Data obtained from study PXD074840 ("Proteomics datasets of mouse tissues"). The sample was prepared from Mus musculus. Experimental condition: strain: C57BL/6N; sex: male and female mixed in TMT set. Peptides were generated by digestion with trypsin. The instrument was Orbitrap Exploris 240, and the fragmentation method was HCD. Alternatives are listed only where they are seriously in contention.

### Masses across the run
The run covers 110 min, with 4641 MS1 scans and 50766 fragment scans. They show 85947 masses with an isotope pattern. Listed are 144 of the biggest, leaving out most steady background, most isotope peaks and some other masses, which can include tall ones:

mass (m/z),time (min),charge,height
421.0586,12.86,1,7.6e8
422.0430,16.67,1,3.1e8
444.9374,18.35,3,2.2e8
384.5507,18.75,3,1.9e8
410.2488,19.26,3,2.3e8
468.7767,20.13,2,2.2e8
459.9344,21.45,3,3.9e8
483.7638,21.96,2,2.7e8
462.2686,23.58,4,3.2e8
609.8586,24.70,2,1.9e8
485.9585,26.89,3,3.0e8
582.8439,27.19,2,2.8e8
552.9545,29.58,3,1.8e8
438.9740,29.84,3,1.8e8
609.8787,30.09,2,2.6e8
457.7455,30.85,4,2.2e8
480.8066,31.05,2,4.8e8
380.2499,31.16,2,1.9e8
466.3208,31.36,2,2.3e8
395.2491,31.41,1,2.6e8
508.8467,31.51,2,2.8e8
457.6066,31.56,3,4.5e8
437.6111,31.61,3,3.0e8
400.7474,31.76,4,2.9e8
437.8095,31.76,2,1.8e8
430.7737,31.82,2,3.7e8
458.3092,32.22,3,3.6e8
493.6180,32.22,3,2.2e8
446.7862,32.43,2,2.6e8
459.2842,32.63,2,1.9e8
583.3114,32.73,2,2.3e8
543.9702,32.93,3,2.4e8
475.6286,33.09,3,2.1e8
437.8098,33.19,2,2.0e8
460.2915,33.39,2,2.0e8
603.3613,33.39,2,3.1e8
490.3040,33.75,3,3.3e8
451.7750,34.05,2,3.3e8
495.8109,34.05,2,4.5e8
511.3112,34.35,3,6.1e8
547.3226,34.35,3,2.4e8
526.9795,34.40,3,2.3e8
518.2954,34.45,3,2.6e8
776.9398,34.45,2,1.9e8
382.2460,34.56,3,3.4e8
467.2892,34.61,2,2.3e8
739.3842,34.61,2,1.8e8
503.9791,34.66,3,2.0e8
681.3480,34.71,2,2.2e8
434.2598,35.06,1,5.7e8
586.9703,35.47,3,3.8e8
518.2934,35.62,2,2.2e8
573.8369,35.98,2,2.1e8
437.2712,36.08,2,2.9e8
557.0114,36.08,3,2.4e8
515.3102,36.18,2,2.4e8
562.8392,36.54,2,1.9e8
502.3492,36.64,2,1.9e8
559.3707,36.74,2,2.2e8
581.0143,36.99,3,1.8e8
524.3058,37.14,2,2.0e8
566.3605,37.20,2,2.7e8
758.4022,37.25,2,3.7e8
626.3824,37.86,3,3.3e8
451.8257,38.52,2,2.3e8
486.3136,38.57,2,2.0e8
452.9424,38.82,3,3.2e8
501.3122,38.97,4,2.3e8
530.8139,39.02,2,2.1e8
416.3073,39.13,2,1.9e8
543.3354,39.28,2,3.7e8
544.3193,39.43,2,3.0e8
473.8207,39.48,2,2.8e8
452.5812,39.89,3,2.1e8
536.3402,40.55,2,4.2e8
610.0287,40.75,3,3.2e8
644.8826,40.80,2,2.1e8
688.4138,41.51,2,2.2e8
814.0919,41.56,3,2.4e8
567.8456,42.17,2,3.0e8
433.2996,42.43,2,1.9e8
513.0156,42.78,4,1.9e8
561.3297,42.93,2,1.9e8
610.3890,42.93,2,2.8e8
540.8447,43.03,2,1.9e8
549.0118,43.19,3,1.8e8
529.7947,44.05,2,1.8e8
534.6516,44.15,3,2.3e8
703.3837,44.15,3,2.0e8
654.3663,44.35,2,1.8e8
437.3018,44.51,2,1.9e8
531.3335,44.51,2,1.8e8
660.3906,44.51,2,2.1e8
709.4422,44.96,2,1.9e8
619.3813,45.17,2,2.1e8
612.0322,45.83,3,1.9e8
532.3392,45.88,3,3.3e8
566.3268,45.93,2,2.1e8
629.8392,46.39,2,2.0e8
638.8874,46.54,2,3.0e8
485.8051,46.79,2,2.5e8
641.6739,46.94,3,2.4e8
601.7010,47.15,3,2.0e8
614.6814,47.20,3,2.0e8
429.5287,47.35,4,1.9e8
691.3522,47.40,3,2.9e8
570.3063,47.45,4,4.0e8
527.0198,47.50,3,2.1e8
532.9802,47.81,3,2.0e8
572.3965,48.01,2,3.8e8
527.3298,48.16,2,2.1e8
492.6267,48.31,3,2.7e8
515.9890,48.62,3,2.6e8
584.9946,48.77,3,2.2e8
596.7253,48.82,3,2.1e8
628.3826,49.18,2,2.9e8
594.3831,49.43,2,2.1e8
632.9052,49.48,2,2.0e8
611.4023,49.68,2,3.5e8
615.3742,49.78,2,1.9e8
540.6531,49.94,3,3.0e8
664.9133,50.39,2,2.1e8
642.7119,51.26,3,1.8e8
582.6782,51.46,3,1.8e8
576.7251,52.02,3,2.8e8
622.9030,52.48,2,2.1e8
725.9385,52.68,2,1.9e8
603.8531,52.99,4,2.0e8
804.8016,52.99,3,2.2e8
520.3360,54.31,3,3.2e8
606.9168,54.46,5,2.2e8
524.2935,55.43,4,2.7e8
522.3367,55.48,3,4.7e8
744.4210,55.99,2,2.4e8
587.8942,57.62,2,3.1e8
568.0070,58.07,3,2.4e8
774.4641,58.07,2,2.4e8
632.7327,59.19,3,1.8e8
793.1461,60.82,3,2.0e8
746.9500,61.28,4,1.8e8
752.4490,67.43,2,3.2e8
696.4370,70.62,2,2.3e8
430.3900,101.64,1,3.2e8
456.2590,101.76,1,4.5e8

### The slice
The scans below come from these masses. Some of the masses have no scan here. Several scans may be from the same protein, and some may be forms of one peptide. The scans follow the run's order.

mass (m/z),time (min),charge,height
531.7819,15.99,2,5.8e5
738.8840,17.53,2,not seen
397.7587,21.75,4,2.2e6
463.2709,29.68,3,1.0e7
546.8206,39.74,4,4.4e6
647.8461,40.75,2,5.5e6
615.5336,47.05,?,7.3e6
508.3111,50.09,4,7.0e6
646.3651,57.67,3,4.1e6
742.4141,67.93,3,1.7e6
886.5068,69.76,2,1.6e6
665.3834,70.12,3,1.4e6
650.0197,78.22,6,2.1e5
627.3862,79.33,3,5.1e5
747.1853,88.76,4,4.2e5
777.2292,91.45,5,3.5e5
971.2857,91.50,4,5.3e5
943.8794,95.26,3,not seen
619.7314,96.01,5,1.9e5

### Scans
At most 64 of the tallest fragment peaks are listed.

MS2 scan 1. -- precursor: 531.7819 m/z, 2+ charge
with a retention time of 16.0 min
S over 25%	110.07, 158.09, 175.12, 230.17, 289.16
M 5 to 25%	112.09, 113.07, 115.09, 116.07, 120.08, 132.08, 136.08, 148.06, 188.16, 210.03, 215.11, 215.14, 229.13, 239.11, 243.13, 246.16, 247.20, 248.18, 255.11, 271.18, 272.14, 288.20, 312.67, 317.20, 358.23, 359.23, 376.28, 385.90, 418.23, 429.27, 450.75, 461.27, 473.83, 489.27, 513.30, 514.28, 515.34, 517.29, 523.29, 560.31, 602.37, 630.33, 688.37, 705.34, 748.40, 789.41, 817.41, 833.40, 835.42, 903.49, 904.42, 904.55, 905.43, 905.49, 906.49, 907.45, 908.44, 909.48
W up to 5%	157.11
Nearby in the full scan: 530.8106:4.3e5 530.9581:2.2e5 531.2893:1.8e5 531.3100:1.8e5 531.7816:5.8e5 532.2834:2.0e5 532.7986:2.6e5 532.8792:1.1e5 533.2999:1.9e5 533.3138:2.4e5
Ion assignments: 175.12 -> y1, 246.16 -> y2, 705.34 -> y6, 358.23 -> b1, 429.27 -> b2, 560.31 -> b3, 688.37 -> b4, 817.41 -> b5, 157.11 -> y1-H2O, 158.09 -> y1-NH3, 229.13 -> y2-NH3, 789.41 -> a5, 112.09 -> immonium R-NH3, 230.17 -> intact tag
Shortlist:
  (tmt)-QAMQEAR [near certain, 99%]

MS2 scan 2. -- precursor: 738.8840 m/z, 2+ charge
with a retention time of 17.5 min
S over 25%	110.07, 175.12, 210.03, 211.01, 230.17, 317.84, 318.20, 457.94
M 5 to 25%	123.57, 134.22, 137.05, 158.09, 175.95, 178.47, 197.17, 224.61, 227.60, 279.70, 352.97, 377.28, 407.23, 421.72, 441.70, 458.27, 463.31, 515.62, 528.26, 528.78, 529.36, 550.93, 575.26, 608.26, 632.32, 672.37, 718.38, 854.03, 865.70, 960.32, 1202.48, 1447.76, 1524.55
Ion assignments: no assignments
Shortlist: no peptide assigned

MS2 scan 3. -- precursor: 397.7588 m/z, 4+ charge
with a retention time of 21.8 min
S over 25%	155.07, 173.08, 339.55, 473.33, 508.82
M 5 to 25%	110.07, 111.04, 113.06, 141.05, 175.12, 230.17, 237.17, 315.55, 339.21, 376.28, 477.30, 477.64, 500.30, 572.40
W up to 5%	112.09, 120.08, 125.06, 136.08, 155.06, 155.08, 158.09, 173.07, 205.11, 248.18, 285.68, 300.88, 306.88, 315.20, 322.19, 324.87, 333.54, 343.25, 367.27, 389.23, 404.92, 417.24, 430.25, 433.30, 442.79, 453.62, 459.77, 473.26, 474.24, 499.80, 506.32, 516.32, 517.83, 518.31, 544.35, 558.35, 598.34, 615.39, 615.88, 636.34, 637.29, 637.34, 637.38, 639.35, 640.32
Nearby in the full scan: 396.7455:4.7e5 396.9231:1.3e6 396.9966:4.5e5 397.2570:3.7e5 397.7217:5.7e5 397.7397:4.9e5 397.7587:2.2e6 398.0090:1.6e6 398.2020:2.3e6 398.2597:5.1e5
Ion assignments: 376.28 -> y1, 473.33 -> y2, 237.17 -> y2++, 572.40 -> y3, 508.82 -> b5++, 339.55 -> b5+++, 558.35 -> b6++, 404.92 -> b7+++, 442.79 -> b4-NH3++, 500.30 -> b5-NH3++, 112.09 -> immonium R-NH3, 230.17 -> intact tag
Shortlist:
  (tmt)-RK(tmt)GTDVPK(tmt) [likely, 75%]

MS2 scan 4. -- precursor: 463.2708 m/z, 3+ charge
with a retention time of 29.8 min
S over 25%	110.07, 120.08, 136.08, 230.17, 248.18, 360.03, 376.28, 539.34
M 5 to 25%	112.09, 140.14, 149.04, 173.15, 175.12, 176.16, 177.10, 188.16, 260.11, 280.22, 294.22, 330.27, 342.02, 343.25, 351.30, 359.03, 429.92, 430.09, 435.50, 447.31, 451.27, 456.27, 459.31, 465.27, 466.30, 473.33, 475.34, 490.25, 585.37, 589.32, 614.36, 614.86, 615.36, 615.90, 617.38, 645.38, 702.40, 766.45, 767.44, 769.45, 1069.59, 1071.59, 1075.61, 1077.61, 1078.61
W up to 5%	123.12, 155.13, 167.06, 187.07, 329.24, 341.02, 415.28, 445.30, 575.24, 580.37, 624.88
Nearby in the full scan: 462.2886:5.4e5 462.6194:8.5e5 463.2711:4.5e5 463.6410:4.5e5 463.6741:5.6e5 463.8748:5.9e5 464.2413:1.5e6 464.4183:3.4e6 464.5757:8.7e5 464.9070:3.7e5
Ion assignments: no assignments
Shortlist: unidentified

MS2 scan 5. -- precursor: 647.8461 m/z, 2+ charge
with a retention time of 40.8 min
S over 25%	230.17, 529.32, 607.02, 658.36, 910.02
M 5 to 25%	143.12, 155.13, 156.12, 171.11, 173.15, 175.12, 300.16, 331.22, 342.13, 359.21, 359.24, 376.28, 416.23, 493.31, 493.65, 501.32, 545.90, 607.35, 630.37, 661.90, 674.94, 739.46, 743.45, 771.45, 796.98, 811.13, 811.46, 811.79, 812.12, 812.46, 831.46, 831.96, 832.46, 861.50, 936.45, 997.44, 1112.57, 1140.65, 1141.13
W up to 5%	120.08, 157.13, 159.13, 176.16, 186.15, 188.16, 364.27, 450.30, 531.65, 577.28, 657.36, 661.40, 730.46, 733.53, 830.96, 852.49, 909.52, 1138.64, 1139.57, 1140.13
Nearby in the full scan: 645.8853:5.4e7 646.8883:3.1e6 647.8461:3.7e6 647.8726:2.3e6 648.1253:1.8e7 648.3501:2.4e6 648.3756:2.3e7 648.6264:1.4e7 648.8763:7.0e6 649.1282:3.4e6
Ion assignments: 175.12 -> y1, 359.24 -> y3, 658.36 -> b4, 936.45 -> b6, 630.37 -> a4, 230.17 -> intact tag
Shortlist:
  (tmt)-VEEAYDLAR [very likely, 90%]

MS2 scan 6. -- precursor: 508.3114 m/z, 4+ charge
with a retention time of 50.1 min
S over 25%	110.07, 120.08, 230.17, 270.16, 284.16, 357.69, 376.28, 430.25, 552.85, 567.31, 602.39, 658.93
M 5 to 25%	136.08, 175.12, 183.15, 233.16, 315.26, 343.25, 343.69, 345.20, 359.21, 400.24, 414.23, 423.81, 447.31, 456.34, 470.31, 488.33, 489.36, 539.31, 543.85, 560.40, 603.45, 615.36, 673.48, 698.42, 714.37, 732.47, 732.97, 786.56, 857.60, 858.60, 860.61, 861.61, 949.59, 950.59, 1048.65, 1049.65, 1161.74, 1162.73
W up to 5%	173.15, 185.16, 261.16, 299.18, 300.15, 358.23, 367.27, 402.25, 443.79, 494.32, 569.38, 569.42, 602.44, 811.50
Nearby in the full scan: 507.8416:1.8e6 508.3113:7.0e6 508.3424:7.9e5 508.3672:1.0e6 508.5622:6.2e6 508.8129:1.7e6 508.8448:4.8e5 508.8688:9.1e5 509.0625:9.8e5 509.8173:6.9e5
Ion assignments: 376.28 -> y1, 367.27 -> y2++, 423.81 -> y3++, 488.33 -> y4++, 552.85 -> y5++, 602.39 -> y6++, 658.93 -> y7++, 359.21 -> b1, 430.25 -> b2, 567.31 -> b3, 284.16 -> b3++, 714.37 -> b4, 357.69 -> b4++, 414.23 -> b5++, 543.85 -> y5-H2O++, 402.25 -> a2, 539.31 -> a3, 233.16 -> internal-FL-CO, 261.16 -> internal-FL, 110.07 -> immonium H, 120.08 -> immonium F, 230.17 -> intact tag
Shortlist:
  (tmt)-EAHFLVEELK(tmt)K(tmt) [near certain, 99%]

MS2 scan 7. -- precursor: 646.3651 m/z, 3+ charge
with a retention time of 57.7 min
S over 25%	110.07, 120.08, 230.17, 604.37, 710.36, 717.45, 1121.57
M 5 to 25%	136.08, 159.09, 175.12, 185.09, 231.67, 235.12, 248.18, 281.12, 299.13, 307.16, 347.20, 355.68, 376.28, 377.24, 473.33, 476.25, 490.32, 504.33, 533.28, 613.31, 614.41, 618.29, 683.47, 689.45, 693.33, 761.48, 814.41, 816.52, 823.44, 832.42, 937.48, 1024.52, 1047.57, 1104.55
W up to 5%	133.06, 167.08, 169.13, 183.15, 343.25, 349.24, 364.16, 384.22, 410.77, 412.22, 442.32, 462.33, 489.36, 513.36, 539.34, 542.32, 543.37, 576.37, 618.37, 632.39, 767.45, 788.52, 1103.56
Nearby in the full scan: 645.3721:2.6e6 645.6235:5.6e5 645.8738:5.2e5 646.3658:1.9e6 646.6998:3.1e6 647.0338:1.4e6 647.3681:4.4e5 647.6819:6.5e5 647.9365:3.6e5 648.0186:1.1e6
Ion assignments: 175.12 -> y1, 347.20 -> y3, 476.25 -> y4, 613.31 -> y5, 307.16 -> y5++, 710.36 -> y6, 355.68 -> y6++, 823.44 -> y7, 937.48 -> y8, 1024.52 -> y9, 1121.57 -> y10, 377.24 -> b1, 490.32 -> b2, 604.37 -> b3, 717.45 -> b4, 816.52 -> b5, 693.33 -> y6-NH3, 1103.56 -> y10-H2O, 1104.55 -> y10-NH3, 349.24 -> a1, 462.33 -> a2, 576.37 -> a3, 689.45 -> a4, 788.52 -> a5, 167.08 -> internal-PS-H2O, 185.09 -> internal-PS, 235.12 -> internal-PH, 281.12 -> internal-PSN-H2O, 299.13 -> internal-PSN, 364.16 -> internal-PHE, 412.22 -> internal-PSNL, 110.07 -> immonium H, 120.08 -> immonium F, 230.17 -> intact tag
Shortlist:
  (tmt)-FINLVPSNLPHEATR [near certain, 99%]

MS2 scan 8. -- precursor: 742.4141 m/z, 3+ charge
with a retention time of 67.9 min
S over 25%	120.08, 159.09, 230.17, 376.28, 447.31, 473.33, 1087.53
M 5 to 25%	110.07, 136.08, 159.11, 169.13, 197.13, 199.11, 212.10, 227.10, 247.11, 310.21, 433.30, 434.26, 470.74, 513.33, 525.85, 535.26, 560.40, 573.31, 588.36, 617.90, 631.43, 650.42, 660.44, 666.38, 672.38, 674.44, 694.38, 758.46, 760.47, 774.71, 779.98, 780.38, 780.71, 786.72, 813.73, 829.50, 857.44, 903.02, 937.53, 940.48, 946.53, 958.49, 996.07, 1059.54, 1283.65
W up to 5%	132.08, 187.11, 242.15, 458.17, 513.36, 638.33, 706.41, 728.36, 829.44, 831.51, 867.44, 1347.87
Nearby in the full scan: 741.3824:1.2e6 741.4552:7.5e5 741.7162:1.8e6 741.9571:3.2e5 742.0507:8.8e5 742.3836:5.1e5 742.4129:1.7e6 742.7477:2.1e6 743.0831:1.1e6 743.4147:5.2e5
Ion assignments: 376.28 -> y1, 473.33 -> y2, 588.36 -> y3, 758.46 -> y5, 829.50 -> y6, 434.26 -> b2, 694.38 -> b4, 857.44 -> b5, 958.49 -> b6, 1087.53 -> b7, 1283.65 -> b9, 940.48 -> b6-H2O, 666.38 -> a4, 829.44 -> a5, 1059.54 -> a7, 242.15 -> internal-IAG, 310.21 -> internal-PVI, 120.08 -> immonium F, 136.08 -> immonium Y, 230.17 -> intact tag
Shortlist:
  (tmt)-FGPYYTEPVIAGLDPK(tmt) [near certain, 99%]

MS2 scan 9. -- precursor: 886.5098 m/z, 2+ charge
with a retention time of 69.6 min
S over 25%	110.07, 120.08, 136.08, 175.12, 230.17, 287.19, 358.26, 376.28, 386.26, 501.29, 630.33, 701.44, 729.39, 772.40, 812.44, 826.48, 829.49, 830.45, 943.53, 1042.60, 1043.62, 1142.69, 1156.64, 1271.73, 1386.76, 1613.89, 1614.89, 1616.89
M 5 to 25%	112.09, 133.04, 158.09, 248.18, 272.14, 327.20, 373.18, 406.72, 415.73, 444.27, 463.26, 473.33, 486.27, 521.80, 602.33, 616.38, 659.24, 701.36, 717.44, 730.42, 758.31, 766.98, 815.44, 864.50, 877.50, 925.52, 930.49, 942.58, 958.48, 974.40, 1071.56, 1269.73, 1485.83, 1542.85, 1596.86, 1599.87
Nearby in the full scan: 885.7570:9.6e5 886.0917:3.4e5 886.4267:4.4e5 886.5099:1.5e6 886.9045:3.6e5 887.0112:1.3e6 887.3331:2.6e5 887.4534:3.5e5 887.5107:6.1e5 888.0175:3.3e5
Ion assignments: 175.12 -> y1, 616.38 -> y5, 730.42 -> y6, 829.49 -> y7, 942.58 -> y8, 1043.62 -> y9, 1142.69 -> y10, 1271.73 -> y11, 1386.76 -> y12, 1485.83 -> y13, 287.19 -> b1, 386.26 -> b2, 501.29 -> b3, 630.33 -> b4, 729.39 -> b5, 830.45 -> b6, 943.53 -> b7, 1042.60 -> b8, 1156.64 -> b9, 1269.73 -> b10, 158.09 -> y1-NH3, 272.14 -> y2-NH3, 373.18 -> y3-NH3, 486.27 -> y4-NH3, 812.44 -> b6-H2O, 925.52 -> b7-H2O, 358.26 -> a2, 602.33 -> a4, 877.50 -> prec-H2O++, 327.20 -> internal-IVN, 112.09 -> immonium R-NH3, 230.17 -> intact tag
Shortlist:
  (tmt)-GVDEVTIVNILTNR [near certain, 99%]

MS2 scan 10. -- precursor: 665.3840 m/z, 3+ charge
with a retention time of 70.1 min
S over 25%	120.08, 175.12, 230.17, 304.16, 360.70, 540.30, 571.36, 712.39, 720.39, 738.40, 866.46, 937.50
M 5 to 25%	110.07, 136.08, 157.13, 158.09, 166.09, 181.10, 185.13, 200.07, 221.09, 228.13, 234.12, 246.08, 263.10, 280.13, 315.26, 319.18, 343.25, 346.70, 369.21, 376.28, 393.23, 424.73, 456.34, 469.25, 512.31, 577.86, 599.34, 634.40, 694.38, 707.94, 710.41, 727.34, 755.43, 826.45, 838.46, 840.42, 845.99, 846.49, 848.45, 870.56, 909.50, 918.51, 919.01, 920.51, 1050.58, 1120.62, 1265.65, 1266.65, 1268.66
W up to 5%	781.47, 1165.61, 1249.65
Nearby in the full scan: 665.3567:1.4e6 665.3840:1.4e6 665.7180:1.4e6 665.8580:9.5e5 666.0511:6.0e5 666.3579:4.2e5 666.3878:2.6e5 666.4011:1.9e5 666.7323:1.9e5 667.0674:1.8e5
Ion assignments: 175.12 -> y1, 304.16 -> y2, 727.34 -> y5, 840.42 -> y6, 599.34 -> y7++, 712.39 -> y9++, 826.45 -> y11++, 343.25 -> b1, 456.34 -> b2, 571.36 -> b3, 577.86 -> b6++, 634.40 -> b7++, 707.94 -> b8++, 781.47 -> b9++, 845.99 -> b10++, 158.09 -> y1-NH3, 315.26 -> a1, 120.08 -> immonium F, 230.17 -> intact tag, 846.49 -> b10++ isotope
Shortlist:
  (tmt)-ILDPEK(tmt)LFFEER [near certain, 99%]

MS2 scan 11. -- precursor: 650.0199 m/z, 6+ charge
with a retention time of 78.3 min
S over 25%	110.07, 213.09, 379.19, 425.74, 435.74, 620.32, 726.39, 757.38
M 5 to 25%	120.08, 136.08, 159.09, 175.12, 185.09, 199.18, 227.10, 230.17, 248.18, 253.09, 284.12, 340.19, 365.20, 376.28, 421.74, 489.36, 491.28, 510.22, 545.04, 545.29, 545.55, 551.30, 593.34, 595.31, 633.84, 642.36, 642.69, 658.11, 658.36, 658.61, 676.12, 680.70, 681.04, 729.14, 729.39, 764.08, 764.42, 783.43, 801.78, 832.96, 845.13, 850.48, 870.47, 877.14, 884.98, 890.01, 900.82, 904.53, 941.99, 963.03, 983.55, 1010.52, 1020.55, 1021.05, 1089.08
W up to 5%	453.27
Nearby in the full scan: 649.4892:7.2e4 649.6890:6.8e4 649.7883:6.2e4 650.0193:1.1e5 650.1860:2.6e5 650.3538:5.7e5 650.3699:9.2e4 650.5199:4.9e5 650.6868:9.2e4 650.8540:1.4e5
Ion assignments: 175.12 -> y1, 850.48 -> y5, 425.74 -> y5++, 783.43 -> y9++, 832.96 -> y10++, 593.34 -> y11+++, 963.03 -> y12++, 642.36 -> y12+++, 1020.55 -> y13++, 680.70 -> y13+++, 1089.08 -> y14++, 726.39 -> y14+++, 764.08 -> y15+++, 801.78 -> y16+++, 877.14 -> y18+++, 900.82 -> y19+++, 491.28 -> b2, 620.32 -> b3, 757.38 -> b4, 379.19 -> b4++, 870.47 -> b5, 435.74 -> b5++, 983.55 -> b6, 633.84 -> b9++, 729.39 -> a4, 185.09 -> internal-PD-CO, 213.09 -> internal-PD, 227.10 -> internal-PE, 253.09 -> internal-HD, 284.12 -> internal-PDA, 340.19 -> internal-PEL, 453.27 -> internal-PELI, 510.22 -> internal-PDAPE, 110.07 -> immonium H, 120.08 -> immonium F, 230.17 -> intact tag, 642.69 -> y12+++ isotope, 681.04 -> y13+++ isotope, 764.42 -> y15+++ isotope, 1021.05 -> y13++ isotope
Shortlist:
  (tmt)-NFEHLIPDAPELIHDFLVNEK(tmt)DASC(cam)K(tmt)R [near certain, 99%]

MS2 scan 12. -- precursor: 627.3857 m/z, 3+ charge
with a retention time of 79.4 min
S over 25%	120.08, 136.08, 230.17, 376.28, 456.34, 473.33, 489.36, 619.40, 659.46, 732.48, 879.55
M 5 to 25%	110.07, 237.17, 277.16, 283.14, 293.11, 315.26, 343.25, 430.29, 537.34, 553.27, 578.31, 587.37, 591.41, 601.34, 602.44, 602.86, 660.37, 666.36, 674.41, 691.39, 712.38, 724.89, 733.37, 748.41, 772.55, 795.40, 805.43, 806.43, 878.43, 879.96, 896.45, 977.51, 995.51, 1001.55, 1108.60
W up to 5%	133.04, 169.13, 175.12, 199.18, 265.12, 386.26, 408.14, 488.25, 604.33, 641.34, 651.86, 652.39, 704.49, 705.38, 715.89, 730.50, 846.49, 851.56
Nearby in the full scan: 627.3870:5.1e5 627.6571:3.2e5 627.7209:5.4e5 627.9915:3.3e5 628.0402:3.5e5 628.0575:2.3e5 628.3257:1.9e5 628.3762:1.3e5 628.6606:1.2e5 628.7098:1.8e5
Ion assignments: 376.28 -> y1, 489.36 -> y2, 602.44 -> y3, 659.46 -> y4, 772.55 -> y5, 553.27 -> b6, 666.36 -> b7, 795.40 -> b8, 896.45 -> b9, 995.51 -> b10, 1108.60 -> b11, 878.43 -> b9-H2O, 977.51 -> b10-H2O, 110.07 -> immonium H, 230.17 -> intact tag
Shortlist:
  SALSGHLETVILGLLK(tmt) [near certain, 99%]

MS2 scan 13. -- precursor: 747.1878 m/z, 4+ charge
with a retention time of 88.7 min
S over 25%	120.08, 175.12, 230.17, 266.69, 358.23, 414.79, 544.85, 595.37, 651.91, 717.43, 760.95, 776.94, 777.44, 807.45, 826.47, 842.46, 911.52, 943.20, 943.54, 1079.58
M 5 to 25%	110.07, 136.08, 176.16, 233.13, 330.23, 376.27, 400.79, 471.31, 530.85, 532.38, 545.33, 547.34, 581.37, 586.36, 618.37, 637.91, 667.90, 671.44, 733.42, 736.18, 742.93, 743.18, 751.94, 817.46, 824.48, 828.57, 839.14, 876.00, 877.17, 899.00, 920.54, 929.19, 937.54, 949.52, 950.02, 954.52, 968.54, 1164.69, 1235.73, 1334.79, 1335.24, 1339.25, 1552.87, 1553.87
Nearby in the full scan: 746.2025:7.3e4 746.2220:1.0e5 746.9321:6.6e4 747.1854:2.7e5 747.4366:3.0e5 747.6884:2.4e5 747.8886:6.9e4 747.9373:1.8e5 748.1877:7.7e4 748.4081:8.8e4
Ion assignments: 175.12 -> y1, 532.38 -> y2, 266.69 -> y2++, 824.48 -> y4, 1164.69 -> y7, 1235.73 -> y8, 618.37 -> y8++, 1334.79 -> y9, 667.90 -> y9++, 733.42 -> y10++, 1552.87 -> y11, 776.94 -> y11++, 842.46 -> y12++, 899.00 -> y13++, 949.52 -> y14++, 1079.58 -> y16++, 839.14 -> y17+++, 358.23 -> b1, 471.31 -> b2, 828.57 -> b3, 414.79 -> b3++, 544.85 -> b5++, 595.37 -> b6++, 651.91 -> b7++, 717.43 -> b8++, 760.95 -> b9++, 826.47 -> b10++, 876.00 -> b11++, 911.52 -> b12++, 968.54 -> b13++, 807.45 -> y4-NH3, 920.54 -> y5-NH3, 586.36 -> b6-H2O++, 751.94 -> b9-H2O++, 817.46 -> b10-H2O++, 330.23 -> a1, 742.93 -> prec-NH3++++, 136.08 -> immonium Y, 230.17 -> intact tag, 743.18 -> prec-NH3++++ isotope, 777.44 -> y11++ isotope, 950.02 -> y14++ isotope, 1553.87 -> y11 isotope
Shortlist:
  (tmt)-QIK(tmt)PYTLMSMVANLLYEK(tmt)R [near certain, 99%]

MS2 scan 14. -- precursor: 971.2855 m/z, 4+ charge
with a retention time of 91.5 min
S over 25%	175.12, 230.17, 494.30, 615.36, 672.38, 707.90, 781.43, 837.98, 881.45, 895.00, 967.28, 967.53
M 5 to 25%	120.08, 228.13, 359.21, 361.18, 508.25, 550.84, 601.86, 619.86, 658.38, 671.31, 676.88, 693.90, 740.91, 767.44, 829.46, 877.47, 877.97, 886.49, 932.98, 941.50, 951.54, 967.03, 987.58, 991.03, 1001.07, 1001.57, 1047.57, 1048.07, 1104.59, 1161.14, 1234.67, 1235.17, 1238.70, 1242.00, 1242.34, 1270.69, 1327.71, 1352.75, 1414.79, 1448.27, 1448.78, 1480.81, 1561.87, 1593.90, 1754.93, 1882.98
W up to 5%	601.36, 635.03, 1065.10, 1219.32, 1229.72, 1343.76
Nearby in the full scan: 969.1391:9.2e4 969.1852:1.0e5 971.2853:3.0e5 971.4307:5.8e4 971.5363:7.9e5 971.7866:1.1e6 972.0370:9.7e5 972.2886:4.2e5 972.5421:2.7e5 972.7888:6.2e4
Ion assignments: 175.12 -> y1, 361.18 -> y3, 508.25 -> y4, 671.31 -> y5, 881.45 -> y7, 1238.70 -> y8, 619.86 -> y8++, 1352.75 -> y9, 676.88 -> y9++, 1480.81 -> y10, 740.91 -> y10++, 1593.90 -> y11, 877.47 -> y12++, 941.50 -> y13++, 991.03 -> y14++, 1047.57 -> y15++, 1104.59 -> y16++, 1161.14 -> y17++, 1234.67 -> y18++, 1448.27 -> y22++, 359.21 -> b1, 987.58 -> b5, 494.30 -> b5++, 550.84 -> b6++, 1229.72 -> b7, 615.36 -> b7++, 1343.76 -> b8, 672.38 -> b8++, 1414.79 -> b9, 707.90 -> b9++, 1561.87 -> b10, 781.43 -> b10++, 837.98 -> b11++, 895.00 -> b12++, 951.54 -> b13++, 1001.07 -> b14++, 1065.10 -> b15++, 932.98 -> y13-NH3++, 829.46 -> b11-NH3++, 886.49 -> b12-NH3++, 967.03 -> prec-NH3++++, 228.13 -> internal-LN, 120.08 -> immonium F, 230.17 -> intact tag, 877.97 -> y12++ isotope, 967.28 -> prec-NH3++++ isotope, 967.53 -> prec-NH3++++ 2nd isotope, 1001.57 -> b14++ isotope, 1048.07 -> y15++ isotope, 1235.17 -> y18++ isotope, 1448.78 -> y22++ isotope
Shortlist:
  (tmt)-EVK(tmt)GDLENAFLNLVQC(cam)IQNK(tmt)PLYFADR [near certain, 99%]

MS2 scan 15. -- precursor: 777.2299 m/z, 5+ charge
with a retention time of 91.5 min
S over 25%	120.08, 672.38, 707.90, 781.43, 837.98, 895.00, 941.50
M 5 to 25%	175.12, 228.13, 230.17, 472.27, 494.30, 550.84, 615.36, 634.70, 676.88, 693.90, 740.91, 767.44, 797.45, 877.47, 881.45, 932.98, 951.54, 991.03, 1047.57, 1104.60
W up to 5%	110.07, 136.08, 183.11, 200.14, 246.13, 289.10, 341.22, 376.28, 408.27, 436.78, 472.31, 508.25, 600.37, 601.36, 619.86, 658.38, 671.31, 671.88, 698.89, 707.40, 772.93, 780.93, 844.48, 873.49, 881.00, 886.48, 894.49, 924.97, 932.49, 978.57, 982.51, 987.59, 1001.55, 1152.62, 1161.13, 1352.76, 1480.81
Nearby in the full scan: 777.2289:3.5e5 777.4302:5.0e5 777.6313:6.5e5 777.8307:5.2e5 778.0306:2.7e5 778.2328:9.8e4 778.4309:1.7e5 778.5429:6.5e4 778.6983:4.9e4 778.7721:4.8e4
Same neutral mass as scan 14, in a different charge state and at about the same time. The peaks in common include that scan's y10, y10++, y12++, y13++, y14++, y15++, y16++ and y17++.
Ion assignments: 175.12 -> y1, 508.25 -> y4, 671.31 -> y5, 881.45 -> y7, 619.86 -> y8++, 1352.76 -> y9, 676.88 -> y9++, 1480.81 -> y10, 740.91 -> y10++, 797.45 -> y11++, 877.47 -> y12++, 941.50 -> y13++, 991.03 -> y14++, 1047.57 -> y15++, 1104.60 -> y16++, 1161.13 -> y17++, 408.27 -> b3++, 436.78 -> b4++, 987.59 -> b5, 494.30 -> b5++, 550.84 -> b6++, 615.36 -> b7++, 672.38 -> b8++, 707.90 -> b9++, 781.43 -> b10++, 837.98 -> b11++, 895.00 -> b12++, 951.54 -> b13++, 932.49 -> y13-H2O++, 932.98 -> y13-NH3++, 982.51 -> y14-NH3++, 1152.62 -> y17-NH3++, 698.89 -> b9-H2O++, 772.93 -> b10-NH3++, 886.48 -> b12-NH3++, 200.14 -> internal-LN-CO, 228.13 -> internal-LN, 289.10 -> internal-QC(cam), 341.22 -> internal-LNL, 472.31 -> internal-NK(tmt), 600.37 -> internal-QNK(tmt), 120.08 -> immonium F, 136.08 -> immonium Y, 230.17 -> intact tag
Shortlist:
  (tmt)-EVK(tmt)GDLENAFLNLVQC(cam)IQNK(tmt)PLYFADR [near certain, 99%]

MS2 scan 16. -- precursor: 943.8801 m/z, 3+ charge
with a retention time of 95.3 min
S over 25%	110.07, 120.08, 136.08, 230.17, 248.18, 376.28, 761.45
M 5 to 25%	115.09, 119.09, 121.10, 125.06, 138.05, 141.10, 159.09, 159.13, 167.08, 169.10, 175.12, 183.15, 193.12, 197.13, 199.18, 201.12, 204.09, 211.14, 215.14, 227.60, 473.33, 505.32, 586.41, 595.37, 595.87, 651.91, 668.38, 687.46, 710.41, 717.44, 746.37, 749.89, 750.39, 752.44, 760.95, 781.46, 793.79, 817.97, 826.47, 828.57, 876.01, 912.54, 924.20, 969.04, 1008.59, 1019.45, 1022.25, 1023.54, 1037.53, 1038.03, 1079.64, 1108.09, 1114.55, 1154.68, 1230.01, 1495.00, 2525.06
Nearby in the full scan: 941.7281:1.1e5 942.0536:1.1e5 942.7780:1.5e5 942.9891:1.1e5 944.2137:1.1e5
Against scan 13, this peptide measures about 156.10 Da lighter. Shared peaks include scan 13's b3, b6++, b7++, b8++, b9++, b10++ and b11++. Moved by the same mass: that scan's y2 to 376.28 (y1 here), y4 to 668.38 (y3 here), y7 to 1008.59 (y6 here), y8 to 1079.64 (y7 here).
Ion assignments: 376.28 -> y1, 505.32 -> y2, 668.38 -> y3, 781.46 -> y4, 1008.59 -> y6, 1079.64 -> y7, 828.57 -> b3, 595.37 -> b6++, 651.91 -> b7++, 717.44 -> b8++, 760.95 -> b9++, 826.47 -> b10++, 876.01 -> b11++, 752.44 -> b9-NH3++, 136.08 -> immonium Y, 230.17 -> intact tag, 595.87 -> b6++ isotope
Shortlist:
  (tmt)-QIK(tmt)PYTLMSMVANLLYEK(tmt) [near certain, 99%]

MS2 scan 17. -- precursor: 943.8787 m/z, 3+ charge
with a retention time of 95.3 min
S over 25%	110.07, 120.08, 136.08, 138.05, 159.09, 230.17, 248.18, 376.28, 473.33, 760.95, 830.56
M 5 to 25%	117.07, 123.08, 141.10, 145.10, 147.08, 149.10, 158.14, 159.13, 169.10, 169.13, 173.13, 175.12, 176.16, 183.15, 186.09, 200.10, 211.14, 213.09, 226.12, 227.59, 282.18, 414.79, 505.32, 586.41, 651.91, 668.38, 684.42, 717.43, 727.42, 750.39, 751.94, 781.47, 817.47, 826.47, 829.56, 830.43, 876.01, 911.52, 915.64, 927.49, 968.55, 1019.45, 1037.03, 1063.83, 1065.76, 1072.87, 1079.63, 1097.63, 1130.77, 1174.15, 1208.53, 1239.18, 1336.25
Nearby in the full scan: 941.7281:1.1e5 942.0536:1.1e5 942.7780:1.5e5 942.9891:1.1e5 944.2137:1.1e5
The same precursor as scan 16 and at about the same time. Recurring here: that scan's b9++, b10++, b11++, y1, y2, y3, y4 and y7.
Ion assignments: 376.28 -> y1, 505.32 -> y2, 668.38 -> y3, 781.47 -> y4, 1079.63 -> y7, 414.79 -> b3++, 651.91 -> b7++, 717.43 -> b8++, 760.95 -> b9++, 826.47 -> b10++, 876.01 -> b11++, 911.52 -> b12++, 968.55 -> b13++, 751.94 -> b9-H2O++, 817.47 -> b10-H2O++, 136.08 -> immonium Y, 230.17 -> intact tag
Shortlist:
  (tmt)-QIK(tmt)PYTLMSMVANLLYEK(tmt) [near certain, 99%]

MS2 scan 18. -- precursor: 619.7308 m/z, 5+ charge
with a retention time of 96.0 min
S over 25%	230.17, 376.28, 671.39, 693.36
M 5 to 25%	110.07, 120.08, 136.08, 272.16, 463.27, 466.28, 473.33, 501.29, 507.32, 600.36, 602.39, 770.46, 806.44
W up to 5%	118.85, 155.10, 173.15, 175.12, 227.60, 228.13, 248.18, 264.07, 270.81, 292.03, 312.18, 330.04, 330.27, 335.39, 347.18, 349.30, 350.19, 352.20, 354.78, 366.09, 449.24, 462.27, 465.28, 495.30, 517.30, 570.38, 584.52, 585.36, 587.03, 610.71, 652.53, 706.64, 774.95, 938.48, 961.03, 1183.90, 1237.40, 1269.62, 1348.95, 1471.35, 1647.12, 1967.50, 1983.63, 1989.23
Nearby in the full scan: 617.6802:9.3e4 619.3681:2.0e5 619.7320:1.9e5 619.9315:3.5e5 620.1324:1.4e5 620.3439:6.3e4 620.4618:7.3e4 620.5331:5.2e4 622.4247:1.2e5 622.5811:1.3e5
Ion assignments: 175.12 -> y1, 312.18 -> y2, 449.24 -> y3, 693.36 -> y5, 347.18 -> y5++, 806.44 -> y6, 1269.62 -> y10, 501.29 -> b3, 600.36 -> b4, 671.39 -> b5, 770.46 -> b6, 352.20 -> internal-ITH, 465.28 -> internal-ITHL, 110.07 -> immonium H, 120.08 -> immonium F, 230.17 -> intact tag
Shortlist:
  (tmt)-AAEVAVQSGATFITHLFNAMLPFHHR [very likely, 90%]

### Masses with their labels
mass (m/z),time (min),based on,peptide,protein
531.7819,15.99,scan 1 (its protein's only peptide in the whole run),(tmt)-QAMQEAR,Smco4 (rests on one peptide)
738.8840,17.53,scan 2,no label,-
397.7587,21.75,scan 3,(tmt)-RK(tmt)GTDVPK(tmt) (uncertain),"Anxa2, if the peptide is right"
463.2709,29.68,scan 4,no label,-
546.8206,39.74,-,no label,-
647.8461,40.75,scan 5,(tmt)-VEEAYDLAR,Psmb5
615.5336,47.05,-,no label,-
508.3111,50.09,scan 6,(tmt)-EAHFLVEELK(tmt)K(tmt),Cyp2e1
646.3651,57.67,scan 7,(tmt)-FINLVPSNLPHEATR,Cyp2e1
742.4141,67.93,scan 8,(tmt)-FGPYYTEPVIAGLDPK(tmt),Psmb3
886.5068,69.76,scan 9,(tmt)-GVDEVTIVNILTNR,Anxa2
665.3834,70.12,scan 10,(tmt)-ILDPEK(tmt)LFFEER,Amdhd2
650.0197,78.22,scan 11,(tmt)-NFEHLIPDAPELIHDFLVNEK(tmt)DASC(cam)K(tmt)R,Copb1
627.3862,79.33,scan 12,SALSGHLETVILGLLK(tmt),Anxa2
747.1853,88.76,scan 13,(tmt)-QIK(tmt)PYTLMSMVANLLYEK(tmt)R,Psmb3
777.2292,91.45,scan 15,(tmt)-EVK(tmt)GDLENAFLNLVQC(cam)IQNK(tmt)PLYFADR,Anxa2
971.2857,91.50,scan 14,(tmt)-EVK(tmt)GDLENAFLNLVQC(cam)IQNK(tmt)PLYFADR,Anxa2
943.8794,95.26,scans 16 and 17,(tmt)-QIK(tmt)PYTLMSMVANLLYEK(tmt),Psmb3
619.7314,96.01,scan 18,(tmt)-AAEVAVQSGATFITHLFNAMLPFHHR,Amdhd2

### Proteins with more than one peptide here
- Scans 6 and 7: 2 peptides of Cytochrome P450 2E1 (Cyp2e1, Q05421). These scans cover residues 150-160 and 360-374 of its 493 residues.
- Scans 8, 13, 16 and 17: 3 peptides of Proteasome subunit beta type-3 (Psmb3, Q9R1P1). These scans cover residues 81-115 of its 205 residues.
- Scans 9, 12, 14 and 15: 3 peptides of Annexin A2 (Anxa2, P07356). These scans cover residues 50-63, 89-104 and 247-273 of its 339 residues. Scan 3 may belong here too.
- Scans 10 and 18: 2 peptides of N-acetylglucosamine-6-phosphate deacetylase (Amdhd2, Q8JZV7). These scans cover residues 38-49 and 218-243 of its 409 residues.